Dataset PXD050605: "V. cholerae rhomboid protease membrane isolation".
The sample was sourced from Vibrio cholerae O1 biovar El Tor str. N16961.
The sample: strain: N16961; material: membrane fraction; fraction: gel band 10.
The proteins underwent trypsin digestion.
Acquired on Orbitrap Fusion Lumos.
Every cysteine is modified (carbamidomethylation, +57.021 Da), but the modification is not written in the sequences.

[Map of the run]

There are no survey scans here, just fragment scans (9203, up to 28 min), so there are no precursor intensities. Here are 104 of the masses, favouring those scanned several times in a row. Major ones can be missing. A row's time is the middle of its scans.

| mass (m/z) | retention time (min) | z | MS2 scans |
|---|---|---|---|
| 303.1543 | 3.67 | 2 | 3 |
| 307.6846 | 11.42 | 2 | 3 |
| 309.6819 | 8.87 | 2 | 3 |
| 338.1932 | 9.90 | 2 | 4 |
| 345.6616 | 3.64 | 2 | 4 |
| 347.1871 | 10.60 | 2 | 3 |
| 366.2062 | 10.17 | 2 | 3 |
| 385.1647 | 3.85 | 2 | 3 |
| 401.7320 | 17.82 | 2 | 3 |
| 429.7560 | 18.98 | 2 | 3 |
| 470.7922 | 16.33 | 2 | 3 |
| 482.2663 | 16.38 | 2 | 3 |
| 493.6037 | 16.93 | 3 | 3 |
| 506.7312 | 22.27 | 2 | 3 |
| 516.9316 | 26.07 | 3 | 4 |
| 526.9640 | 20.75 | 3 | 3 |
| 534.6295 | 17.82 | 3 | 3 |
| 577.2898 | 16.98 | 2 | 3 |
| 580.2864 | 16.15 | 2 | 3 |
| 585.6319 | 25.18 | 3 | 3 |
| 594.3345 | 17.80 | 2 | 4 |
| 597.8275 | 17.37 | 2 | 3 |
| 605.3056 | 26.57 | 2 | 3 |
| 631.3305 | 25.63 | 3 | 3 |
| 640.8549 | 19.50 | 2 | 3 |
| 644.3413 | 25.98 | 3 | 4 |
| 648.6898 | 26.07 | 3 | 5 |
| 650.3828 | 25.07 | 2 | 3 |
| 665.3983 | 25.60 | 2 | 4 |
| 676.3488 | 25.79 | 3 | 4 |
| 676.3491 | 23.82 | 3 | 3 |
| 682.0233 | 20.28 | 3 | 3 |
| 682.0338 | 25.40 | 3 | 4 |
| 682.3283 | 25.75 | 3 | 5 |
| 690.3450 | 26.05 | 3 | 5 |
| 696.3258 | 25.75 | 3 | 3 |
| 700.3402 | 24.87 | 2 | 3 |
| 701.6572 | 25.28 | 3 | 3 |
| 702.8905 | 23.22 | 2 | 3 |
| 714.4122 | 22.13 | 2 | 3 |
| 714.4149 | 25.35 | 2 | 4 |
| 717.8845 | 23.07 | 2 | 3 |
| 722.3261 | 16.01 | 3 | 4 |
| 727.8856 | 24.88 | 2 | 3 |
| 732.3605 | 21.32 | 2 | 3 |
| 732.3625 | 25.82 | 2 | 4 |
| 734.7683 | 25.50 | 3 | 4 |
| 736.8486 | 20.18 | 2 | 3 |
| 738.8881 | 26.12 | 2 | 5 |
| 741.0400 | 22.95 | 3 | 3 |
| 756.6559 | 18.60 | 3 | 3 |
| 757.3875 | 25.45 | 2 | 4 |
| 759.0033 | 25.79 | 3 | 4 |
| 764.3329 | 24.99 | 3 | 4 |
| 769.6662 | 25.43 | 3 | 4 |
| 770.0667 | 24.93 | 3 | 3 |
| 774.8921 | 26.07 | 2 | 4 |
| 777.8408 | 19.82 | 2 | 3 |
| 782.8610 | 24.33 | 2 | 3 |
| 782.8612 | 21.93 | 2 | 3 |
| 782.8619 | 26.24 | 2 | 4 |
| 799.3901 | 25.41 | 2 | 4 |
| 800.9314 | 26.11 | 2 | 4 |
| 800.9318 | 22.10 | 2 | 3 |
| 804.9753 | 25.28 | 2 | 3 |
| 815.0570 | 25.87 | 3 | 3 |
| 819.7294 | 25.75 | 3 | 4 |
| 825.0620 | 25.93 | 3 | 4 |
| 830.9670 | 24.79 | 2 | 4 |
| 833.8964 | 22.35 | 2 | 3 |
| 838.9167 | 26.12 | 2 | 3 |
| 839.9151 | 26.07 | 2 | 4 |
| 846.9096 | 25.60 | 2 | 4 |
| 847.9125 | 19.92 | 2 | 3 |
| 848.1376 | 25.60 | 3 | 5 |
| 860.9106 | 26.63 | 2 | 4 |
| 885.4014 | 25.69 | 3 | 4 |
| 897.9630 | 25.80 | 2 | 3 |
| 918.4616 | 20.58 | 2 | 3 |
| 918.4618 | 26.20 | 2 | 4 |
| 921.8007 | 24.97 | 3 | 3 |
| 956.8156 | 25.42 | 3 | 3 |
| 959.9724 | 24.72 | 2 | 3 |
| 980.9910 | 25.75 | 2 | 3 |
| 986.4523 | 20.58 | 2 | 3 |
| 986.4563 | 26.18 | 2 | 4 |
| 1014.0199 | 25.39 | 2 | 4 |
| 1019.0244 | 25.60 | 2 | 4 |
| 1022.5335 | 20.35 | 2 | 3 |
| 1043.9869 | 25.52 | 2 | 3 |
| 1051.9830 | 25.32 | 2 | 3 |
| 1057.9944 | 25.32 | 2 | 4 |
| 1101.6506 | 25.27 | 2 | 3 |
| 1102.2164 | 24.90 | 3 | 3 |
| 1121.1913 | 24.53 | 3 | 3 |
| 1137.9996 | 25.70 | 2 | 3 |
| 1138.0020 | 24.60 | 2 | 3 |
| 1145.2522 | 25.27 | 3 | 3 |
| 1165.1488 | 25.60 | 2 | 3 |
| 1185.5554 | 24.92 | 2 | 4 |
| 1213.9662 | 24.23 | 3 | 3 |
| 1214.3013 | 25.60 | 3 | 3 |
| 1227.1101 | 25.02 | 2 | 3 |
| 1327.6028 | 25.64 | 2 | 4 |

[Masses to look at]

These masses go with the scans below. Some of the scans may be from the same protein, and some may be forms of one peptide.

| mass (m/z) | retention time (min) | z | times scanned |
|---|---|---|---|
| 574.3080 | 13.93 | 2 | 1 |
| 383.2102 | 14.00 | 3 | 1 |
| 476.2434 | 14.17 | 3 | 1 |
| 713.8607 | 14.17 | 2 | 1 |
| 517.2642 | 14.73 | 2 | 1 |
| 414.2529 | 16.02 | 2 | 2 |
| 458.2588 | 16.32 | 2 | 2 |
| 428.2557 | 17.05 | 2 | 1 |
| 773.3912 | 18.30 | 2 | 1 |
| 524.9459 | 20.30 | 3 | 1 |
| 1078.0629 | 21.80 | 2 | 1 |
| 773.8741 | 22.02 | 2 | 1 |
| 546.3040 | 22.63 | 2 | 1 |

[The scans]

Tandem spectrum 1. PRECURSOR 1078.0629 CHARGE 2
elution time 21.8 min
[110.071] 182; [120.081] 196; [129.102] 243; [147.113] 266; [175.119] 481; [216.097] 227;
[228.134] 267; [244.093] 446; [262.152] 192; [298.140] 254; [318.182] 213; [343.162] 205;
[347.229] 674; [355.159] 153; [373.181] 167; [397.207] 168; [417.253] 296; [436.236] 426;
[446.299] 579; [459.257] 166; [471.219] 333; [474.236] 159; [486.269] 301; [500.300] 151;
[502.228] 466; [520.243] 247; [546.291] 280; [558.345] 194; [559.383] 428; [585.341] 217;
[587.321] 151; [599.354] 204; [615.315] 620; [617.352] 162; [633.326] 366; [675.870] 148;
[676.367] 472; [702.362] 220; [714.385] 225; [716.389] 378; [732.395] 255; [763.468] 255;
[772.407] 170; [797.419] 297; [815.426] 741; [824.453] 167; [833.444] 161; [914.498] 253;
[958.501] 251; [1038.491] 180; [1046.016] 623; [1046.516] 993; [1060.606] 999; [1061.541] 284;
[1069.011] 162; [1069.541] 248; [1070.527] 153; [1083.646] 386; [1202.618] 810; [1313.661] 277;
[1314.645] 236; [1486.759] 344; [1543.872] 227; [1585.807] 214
Suggested sequence: DQVGAVVGVQPFGGQGLSGTGPK
Certainty: 99%
Protein: Bifunctional protein PutA (putA, A0A5C9SX88)
Fragment assignments:
120.081: Imm-F
129.102: y1-H2O
147.113: y1
216.097: a2
228.134: VGA internal
244.093: b2
343.162: b3
459.257: y5
471.219: b5
546.291: y6
716.389: y8
958.501: y11
1069.541: precursor-NH3++
1202.618: y13
1313.661: y14-NH3
1486.759: y16
1585.807: y17

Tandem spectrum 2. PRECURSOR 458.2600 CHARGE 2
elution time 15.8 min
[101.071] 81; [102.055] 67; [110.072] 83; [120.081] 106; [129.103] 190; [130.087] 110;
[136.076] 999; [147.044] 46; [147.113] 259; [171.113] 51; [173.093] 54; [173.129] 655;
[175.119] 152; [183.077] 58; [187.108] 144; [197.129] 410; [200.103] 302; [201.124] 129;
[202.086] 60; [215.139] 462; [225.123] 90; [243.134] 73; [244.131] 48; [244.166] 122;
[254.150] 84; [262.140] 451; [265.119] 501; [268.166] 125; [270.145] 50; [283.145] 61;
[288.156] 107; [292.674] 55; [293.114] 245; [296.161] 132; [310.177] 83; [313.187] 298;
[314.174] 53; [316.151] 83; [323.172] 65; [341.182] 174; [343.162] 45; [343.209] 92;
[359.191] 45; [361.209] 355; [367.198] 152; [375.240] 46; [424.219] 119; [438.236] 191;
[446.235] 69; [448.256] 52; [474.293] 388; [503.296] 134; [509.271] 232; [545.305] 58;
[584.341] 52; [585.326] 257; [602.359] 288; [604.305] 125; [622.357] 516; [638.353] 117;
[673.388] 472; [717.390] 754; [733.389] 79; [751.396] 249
Suggested sequence: ELAQIVDK
Certainty: 95%
Protein: Bifunctional protein PutA (putA, A0A5C9SX88)
Fragment assignments:
101.071: Imm-Q
102.055: a1
129.103: y1-H2O
130.087: y1-NH3
147.113: y1
215.139: a2
225.123: b2-H2O
243.134: b2
244.131: y2-H2O
262.140: y2
292.674: y5-H2O++
296.161: b3-H2O
313.187: LAQ internal
314.174: b3
361.209: y3
424.219: b4-H2O
474.293: y4
584.341: y5-H2O
585.326: y5-NH3
673.388: y6
751.396: b7-H2O

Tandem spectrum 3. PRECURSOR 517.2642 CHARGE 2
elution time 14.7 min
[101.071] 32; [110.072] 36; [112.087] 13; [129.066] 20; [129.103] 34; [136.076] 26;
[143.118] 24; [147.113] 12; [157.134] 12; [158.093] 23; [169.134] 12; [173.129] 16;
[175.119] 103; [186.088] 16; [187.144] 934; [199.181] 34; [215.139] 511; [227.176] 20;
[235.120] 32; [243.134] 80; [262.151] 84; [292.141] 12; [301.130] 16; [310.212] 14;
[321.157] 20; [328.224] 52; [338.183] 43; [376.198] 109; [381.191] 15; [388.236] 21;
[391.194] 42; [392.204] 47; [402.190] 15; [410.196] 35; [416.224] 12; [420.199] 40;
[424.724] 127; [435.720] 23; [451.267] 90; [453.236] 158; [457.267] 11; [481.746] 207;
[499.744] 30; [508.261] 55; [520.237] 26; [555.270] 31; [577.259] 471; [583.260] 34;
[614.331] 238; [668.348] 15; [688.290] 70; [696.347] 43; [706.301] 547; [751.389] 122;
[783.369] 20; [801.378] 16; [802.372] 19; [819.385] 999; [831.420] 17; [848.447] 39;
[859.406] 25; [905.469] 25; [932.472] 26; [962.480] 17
Suggested sequence: AGGPHYLYR
Certainty: 99%
Protein: Bifunctional protein PutA (putA, A0A5C9SX88)
Fragment assignments:
101.071: a2
110.072: Imm-H
112.087: Imm-R-NH3
129.066: b2
136.076: Imm-Y
158.093: a3
175.119: y1
186.088: b3
292.141: GPH internal
321.157: y2-NH3
338.183: y2
376.198: y5++
392.204: a5
402.190: b5-H2O
420.199: b5
424.724: y6++
451.267: y3
453.236: y7++
481.746: y8++
508.261: precursor-H2O++
555.270: a6
583.260: b6
614.331: y4
668.348: a7
696.347: b7
751.389: y5
831.420: y6-NH3
848.447: y6
859.406: b8
905.469: y7
962.480: y8

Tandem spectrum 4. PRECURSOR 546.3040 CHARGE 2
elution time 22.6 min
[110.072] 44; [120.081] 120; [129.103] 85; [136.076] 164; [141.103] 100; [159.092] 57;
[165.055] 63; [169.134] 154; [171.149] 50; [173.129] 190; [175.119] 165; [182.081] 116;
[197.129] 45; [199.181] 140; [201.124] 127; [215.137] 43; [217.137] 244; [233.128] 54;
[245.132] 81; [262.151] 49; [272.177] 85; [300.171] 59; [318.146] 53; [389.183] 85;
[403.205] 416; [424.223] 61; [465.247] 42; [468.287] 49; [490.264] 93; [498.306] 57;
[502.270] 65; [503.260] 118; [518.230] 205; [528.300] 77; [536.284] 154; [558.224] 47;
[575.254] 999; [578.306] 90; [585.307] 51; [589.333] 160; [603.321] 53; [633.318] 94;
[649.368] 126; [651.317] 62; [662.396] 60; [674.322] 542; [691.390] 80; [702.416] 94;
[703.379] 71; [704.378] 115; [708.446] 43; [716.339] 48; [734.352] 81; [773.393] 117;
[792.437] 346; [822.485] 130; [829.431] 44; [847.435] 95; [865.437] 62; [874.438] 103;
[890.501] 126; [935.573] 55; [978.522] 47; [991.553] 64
Suggested sequence: LWTLFQQR
Certainty: 90%
Protein: Long-chain-fatty-acid--CoA ligase, putative (VC_2341, Q9KPM6)
Fragment assignments:
120.081: Imm-F
159.092: Imm-W
175.119: y1
272.177: a2
300.171: b2
578.306: y4
691.390: y5
792.437: y6
978.522: y7

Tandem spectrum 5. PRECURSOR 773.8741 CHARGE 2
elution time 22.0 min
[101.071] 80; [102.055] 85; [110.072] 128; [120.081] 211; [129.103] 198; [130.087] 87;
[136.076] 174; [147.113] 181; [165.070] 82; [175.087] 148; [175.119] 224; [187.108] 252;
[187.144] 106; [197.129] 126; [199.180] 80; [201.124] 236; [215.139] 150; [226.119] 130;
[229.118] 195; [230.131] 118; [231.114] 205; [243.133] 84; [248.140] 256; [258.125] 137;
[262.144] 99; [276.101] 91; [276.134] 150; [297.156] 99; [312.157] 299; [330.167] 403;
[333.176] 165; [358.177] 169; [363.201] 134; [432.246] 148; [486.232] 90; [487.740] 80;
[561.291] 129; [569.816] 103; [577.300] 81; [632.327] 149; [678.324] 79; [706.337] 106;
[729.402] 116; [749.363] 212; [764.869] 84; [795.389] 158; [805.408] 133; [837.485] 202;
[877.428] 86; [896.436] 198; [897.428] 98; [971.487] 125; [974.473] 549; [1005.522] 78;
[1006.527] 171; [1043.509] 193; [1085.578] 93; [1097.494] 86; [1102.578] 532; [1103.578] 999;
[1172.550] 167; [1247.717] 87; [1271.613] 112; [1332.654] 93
Suggested sequence: QFVEFTYAEVADK
Certainty: 99%
Protein: Long-chain-fatty-acid--CoA ligase, putative (VC_2341, Q9KPM6)
Fragment assignments:
101.071: a1
102.055: Imm-E
120.081: Imm-F
129.103: y1-H2O
130.087: y1-NH3
136.076: Imm-Y
147.113: y1
248.140: a2
258.125: b2-H2O
276.134: b2
333.176: y3
358.177: b3-NH3
432.246: y4
486.232: b4-H2O
561.291: y5
632.327: y6
764.869: precursor-H2O++
795.389: y7
896.436: y8
1043.509: y9
1097.494: b9-H2O
1172.550: y10
1271.613: y11

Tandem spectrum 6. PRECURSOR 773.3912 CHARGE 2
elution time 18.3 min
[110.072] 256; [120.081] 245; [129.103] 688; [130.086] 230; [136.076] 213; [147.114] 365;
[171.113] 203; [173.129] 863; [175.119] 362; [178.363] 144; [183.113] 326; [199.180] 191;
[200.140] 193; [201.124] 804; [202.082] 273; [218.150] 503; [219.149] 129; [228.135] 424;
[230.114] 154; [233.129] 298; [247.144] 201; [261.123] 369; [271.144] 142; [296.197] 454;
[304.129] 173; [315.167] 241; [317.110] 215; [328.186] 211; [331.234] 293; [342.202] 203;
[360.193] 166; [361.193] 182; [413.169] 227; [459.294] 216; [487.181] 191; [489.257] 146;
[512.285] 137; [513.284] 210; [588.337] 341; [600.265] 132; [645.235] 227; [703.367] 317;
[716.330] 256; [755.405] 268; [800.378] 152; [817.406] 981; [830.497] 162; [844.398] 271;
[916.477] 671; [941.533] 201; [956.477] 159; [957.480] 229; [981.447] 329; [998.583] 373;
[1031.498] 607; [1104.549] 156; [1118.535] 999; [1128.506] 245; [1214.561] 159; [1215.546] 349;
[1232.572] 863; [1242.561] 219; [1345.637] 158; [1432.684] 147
Suggested sequence: LSLNSDVNDEQIAK
Certainty: 99%
Protein: CAI-1 autoinducer synthase (cqsA, Q9KM65)
Fragment assignments:
129.103: y1-H2O
130.086: y1-NH3
147.114: y1
173.129: a2
183.113: b2-H2O
200.140: y2-H2O
201.124: b2
202.082: NS internal
218.150: y2
228.135: LN internal
296.197: b3-H2O
315.167: SLN internal
317.110: NSD internal
331.234: y3
459.294: y4
487.181: NDEQ internal
588.337: y5
703.367: y6
800.378: y7-NH3
817.406: y7
916.477: y8
1031.498: y9
1118.535: y10
1214.561: y11-H2O
1215.546: b11
1232.572: y11
1432.684: y13

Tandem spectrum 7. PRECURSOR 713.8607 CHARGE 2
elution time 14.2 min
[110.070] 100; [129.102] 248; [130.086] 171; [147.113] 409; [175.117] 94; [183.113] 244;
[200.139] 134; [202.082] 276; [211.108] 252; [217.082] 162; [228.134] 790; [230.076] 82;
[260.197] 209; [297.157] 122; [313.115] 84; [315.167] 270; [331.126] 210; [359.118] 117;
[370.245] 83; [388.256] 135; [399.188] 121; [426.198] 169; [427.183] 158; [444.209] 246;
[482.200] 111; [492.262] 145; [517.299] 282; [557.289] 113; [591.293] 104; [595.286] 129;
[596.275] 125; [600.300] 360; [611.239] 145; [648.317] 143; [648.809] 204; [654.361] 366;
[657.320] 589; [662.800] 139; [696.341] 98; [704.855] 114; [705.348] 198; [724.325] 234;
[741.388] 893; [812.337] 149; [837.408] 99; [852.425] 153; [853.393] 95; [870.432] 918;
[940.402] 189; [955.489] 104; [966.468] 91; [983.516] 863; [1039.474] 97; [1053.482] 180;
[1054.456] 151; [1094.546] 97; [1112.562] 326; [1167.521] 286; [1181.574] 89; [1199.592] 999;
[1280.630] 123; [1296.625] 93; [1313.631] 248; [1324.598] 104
Suggested sequence: INSELESHEQIK
Certainty: 99%
Protein: Long-chain-fatty-acid--CoA ligase, putative (VC_2341, Q9KPM6)
Fragment assignments:
110.070: Imm-H
129.102: y1-H2O
130.086: y1-NH3
147.113: y1
200.139: a2
202.082: NS internal
211.108: b2-NH3
217.082: SE internal
228.134: b2
260.197: y2
297.157: b3-H2O
313.115: NSE-H2O internal
315.167: b3
331.126: NSE internal
370.245: y3-H2O
388.256: y3
426.198: b4-H2O
427.183: b4-NH3
444.209: b4
482.200: SHEQ internal
492.262: y8++
517.299: y4
557.289: b5
591.293: y10-H2O++
600.300: y10++
648.317: y11-H2O++
648.809: y11-NH3++
654.361: y5
657.320: y11++
704.855: precursor-H2O++
705.348: precursor-NH3++
741.388: y6
852.425: y7-H2O
870.432: y7
983.516: y8
1039.474: b9
1094.546: y9-H2O
1112.562: y9
1167.521: b10
1181.574: y10-H2O
1199.592: y10
1313.631: y11

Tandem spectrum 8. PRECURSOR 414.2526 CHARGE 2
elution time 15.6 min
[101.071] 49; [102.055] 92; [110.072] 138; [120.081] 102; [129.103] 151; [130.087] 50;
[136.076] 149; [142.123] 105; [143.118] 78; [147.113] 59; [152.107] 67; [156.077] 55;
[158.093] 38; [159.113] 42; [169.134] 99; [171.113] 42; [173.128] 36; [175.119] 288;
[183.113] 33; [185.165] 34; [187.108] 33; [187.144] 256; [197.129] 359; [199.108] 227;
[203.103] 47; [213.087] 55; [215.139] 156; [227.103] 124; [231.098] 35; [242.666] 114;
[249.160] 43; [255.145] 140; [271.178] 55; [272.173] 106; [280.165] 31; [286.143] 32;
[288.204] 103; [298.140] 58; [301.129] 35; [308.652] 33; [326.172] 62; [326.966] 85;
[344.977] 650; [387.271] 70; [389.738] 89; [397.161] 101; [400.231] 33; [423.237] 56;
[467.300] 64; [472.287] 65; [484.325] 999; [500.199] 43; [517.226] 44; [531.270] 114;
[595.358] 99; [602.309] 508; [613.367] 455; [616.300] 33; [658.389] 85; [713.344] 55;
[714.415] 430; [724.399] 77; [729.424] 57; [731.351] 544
Suggested sequence: LTEPVIR
Certainty: 99%
Protein: Bifunctional protein PutA (putA, A0A5C9SX88)
Fragment assignments:
102.055: Imm-E
158.093: y1-NH3
175.119: y1
187.144: a2
197.129: b2-H2O
199.108: EP-CO internal
203.103: TE-CO internal
213.087: TE-H2O internal
215.139: b2
227.103: EP internal
231.098: TE internal
242.666: y4++
271.178: y2-NH3
288.204: y2
326.172: b3-H2O
387.271: y3
467.300: y4-NH3
484.325: y4
595.358: y5-H2O
613.367: y5
714.415: y6

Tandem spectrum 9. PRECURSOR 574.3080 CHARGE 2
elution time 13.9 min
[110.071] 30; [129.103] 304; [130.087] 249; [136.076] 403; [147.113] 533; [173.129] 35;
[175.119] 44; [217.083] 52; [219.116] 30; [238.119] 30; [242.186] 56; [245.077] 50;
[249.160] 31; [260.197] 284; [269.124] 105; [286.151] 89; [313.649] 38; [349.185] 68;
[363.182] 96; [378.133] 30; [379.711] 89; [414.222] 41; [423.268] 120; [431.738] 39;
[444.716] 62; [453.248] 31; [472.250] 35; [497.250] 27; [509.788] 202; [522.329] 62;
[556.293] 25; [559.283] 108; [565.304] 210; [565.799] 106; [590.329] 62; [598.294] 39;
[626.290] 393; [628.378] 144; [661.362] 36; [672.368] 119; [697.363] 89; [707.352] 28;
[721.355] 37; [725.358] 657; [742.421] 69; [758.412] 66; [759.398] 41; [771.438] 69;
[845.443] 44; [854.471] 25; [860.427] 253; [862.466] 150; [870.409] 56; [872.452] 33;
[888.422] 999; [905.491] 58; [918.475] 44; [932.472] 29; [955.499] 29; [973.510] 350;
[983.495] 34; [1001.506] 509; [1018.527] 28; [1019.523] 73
Suggested sequence: ERPNEVYLK
Certainty: 99%
Protein: Long-chain-fatty-acid--CoA ligase, putative (VC_2341, Q9KPM6)
Fragment assignments:
129.103: y1-H2O
130.087: y1-NH3
136.076: Imm-Y
147.113: y1
242.186: y2-H2O
260.197: y2
269.124: b2-NH3
286.151: b2
313.649: b5++
363.182: b6++
431.738: y7++
444.716: b7++
497.250: b4
509.788: y8++
522.329: y4
565.304: precursor-H2O++
565.799: precursor-NH3++
598.294: a5
626.290: b5
697.363: a6
707.352: b6-H2O
725.358: b6
845.443: y7-NH3
860.427: a7
862.466: y7
870.409: b7-H2O
888.422: b7
973.510: a8
983.495: b8-H2O
1001.506: b8

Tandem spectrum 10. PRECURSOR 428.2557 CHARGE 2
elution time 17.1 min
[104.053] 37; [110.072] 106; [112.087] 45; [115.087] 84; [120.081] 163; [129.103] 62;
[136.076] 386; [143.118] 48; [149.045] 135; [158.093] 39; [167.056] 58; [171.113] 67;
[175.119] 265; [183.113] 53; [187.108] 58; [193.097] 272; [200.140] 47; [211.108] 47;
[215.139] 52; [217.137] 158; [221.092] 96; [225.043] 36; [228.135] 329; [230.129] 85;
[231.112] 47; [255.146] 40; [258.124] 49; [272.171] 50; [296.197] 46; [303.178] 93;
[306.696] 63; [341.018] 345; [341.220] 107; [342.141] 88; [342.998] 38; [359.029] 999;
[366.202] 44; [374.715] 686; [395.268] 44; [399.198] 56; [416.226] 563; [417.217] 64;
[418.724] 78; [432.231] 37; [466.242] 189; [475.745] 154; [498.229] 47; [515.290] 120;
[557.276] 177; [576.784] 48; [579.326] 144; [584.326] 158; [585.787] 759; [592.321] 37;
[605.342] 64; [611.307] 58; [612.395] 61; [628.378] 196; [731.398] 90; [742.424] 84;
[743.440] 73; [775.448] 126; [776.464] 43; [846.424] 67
Suggested sequence: LNLVPGSR
Certainty: 99%
Protein: Probable ATP-binding protein YheS (VC_2608, Q9KNX2)
Fragment assignments:
112.087: Imm-R-NH3
158.093: y1-NH3
175.119: y1
200.140: a2
211.108: b2-NH3
228.135: b2
341.220: b3
399.198: y4-NH3
416.226: y4
515.290: y5
628.378: y6
742.424: y7

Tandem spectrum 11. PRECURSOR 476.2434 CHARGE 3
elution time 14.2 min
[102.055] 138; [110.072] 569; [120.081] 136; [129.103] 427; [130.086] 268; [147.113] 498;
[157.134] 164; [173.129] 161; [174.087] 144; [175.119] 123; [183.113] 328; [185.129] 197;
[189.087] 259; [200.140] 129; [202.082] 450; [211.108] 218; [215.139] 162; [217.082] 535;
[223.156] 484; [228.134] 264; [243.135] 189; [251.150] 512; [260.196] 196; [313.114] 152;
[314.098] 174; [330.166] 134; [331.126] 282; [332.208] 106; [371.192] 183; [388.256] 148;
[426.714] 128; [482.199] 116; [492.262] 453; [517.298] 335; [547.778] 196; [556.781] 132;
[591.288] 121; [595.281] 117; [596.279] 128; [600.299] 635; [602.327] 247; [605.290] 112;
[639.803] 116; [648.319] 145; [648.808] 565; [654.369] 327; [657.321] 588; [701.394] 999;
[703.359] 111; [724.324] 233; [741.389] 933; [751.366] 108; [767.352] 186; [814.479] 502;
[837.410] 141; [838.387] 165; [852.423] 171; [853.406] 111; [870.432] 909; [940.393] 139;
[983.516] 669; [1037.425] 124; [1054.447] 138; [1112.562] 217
Same neutral mass as scan 7, in a different charge state and at about the same time. Shared peaks include scan 7's y4, y6, y7, y8, y8++, y9, y10++ and y11++.
Suggested sequence: INSELESHEQIK
Certainty: 99%
Protein: Long-chain-fatty-acid--CoA ligase, putative (VC_2341, Q9KPM6)
Fragment assignments:
102.055: Imm-E
110.072: Imm-H
129.103: y1-H2O
130.086: y1-NH3
147.113: y1
174.087: NS-CO internal
189.087: SE-CO internal
200.140: a2
202.082: NS internal
211.108: b2-NH3
215.139: EL-CO internal
217.082: SE internal
228.134: b2
243.135: EL internal
260.196: y2
313.114: NSE-H2O internal
330.166: SEL internal
331.126: NSE internal
371.192: EQI internal
388.256: y3
426.714: y7-H2O++
482.199: SHEQ internal
492.262: y8++
517.298: y4
547.778: y9-H2O++
556.781: y9++
591.288: y10-H2O++
600.299: y10++
648.319: y11-H2O++
648.808: y11-NH3++
657.321: y11++
741.389: y6
852.423: y7-H2O
853.406: y7-NH3
870.432: y7
983.516: y8
1112.562: y9

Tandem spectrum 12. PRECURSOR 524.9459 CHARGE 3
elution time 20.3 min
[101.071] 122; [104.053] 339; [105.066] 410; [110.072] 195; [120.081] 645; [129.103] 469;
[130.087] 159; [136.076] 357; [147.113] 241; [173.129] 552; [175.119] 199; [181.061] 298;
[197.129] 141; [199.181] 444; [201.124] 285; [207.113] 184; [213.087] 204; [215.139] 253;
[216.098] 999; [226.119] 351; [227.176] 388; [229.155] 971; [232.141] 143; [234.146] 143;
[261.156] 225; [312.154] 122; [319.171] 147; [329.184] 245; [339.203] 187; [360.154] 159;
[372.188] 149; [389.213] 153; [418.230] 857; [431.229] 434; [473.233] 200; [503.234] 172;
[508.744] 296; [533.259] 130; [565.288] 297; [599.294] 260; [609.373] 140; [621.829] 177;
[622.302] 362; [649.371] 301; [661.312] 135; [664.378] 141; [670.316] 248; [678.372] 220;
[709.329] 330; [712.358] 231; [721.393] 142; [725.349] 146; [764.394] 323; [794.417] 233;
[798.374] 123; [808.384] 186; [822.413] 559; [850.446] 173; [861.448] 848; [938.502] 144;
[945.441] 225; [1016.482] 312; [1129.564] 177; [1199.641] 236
Suggested sequence: MNKPQLPDFIQNK
Certainty: 99%
Protein: CAI-1 autoinducer synthase (cqsA, Q9KM65)
Fragment assignments:
101.071: Imm-Q
104.053: Imm-M
120.081: Imm-F
129.103: y1-H2O
130.087: y1-NH3
147.113: y1
261.156: y2
339.203: PQL internal
360.154: PDF internal
372.188: y3-NH3
389.213: y3
431.229: y7++
599.294: b5
649.371: y5
664.378: y11++
721.393: y12++
764.394: y6
861.448: y7
1199.641: y10

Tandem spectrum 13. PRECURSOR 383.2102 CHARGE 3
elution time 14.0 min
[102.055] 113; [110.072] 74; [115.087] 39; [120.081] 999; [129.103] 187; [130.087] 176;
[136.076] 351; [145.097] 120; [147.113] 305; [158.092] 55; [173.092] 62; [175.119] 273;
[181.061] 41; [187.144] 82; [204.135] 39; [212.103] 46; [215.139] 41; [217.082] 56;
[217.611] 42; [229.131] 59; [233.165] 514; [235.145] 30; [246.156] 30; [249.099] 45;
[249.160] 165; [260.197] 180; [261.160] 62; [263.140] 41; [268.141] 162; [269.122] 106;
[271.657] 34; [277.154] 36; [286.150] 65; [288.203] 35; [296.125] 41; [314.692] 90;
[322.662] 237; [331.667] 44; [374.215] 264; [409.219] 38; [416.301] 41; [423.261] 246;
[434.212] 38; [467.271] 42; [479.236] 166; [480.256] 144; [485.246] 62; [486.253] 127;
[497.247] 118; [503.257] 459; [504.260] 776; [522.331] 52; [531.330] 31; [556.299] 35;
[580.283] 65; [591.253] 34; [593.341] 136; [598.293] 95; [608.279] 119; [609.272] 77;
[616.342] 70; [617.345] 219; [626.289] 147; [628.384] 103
Same neutral mass as scan 9, at another charge and at about the same time. Recurring here: scan 9's b2, b4, b5, y1, y2 and y4.
Suggested sequence: ERPNEVYLK
Certainty: 99%
Protein: Long-chain-fatty-acid--CoA ligase, putative (VC_2341, Q9KPM6)
Fragment assignments:
102.055: a1
129.103: y1-H2O
130.087: y1-NH3
136.076: Imm-Y
147.113: y1
260.197: y2
268.141: b2-H2O
269.122: b2-NH3
286.150: b2
423.261: y3
479.236: b4-H2O
497.247: b4
522.331: y4
598.293: a5
608.279: b5-H2O
626.289: b5

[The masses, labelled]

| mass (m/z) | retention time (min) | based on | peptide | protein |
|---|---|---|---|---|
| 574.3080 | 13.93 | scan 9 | ERPNEVYLK | Long-chain-fatty-acid--CoA ligase, putative (Q9KPM6) |
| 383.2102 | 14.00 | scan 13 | ERPNEVYLK | Long-chain-fatty-acid--CoA ligase, putative (Q9KPM6) |
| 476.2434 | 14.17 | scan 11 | INSELESHEQIK | Long-chain-fatty-acid--CoA ligase, putative (Q9KPM6) |
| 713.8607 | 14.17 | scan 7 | INSELESHEQIK | Long-chain-fatty-acid--CoA ligase, putative (Q9KPM6) |
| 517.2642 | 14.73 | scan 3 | AGGPHYLYR | putA |
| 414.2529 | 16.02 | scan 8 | LTEPVIR | putA |
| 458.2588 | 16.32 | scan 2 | ELAQIVDK | putA |
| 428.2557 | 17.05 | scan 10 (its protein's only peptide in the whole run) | LNLVPGSR | Probable ATP-binding protein YheS (Q9KNX2) (rests on one peptide) |
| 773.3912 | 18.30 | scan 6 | LSLNSDVNDEQIAK | cqsA |
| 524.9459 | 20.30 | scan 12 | MNKPQLPDFIQNK | cqsA |
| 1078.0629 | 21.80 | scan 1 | DQVGAVVGVQPFGGQGLSGTGPK | putA |
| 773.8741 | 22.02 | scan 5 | QFVEFTYAEVADK | Long-chain-fatty-acid--CoA ligase, putative (Q9KPM6) |
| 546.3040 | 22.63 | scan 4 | LWTLFQQR | Long-chain-fatty-acid--CoA ligase, putative (Q9KPM6) |

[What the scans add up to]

- Scans 1, 2, 3 and 8: 4 peptides of Bifunctional protein PutA (putA, A0A5C9SX88). These scans cover residues 167-173, 957-964 and 1001-1032 of its 1039 residues.
- Scans 4, 5, 7, 9, 11 and 13: 4 peptides of Long-chain-fatty-acid--CoA ligase, putative (VC_2341, Q9KPM6). These scans cover residues 29-37, 43-55, 276-283 and 504-515 of its 563 residues.
- Scans 6 and 12: 2 peptides of CAI-1 autoinducer synthase (cqsA, Q9KM65). These scans cover residues 1-13 and 359-372 of its 389 residues.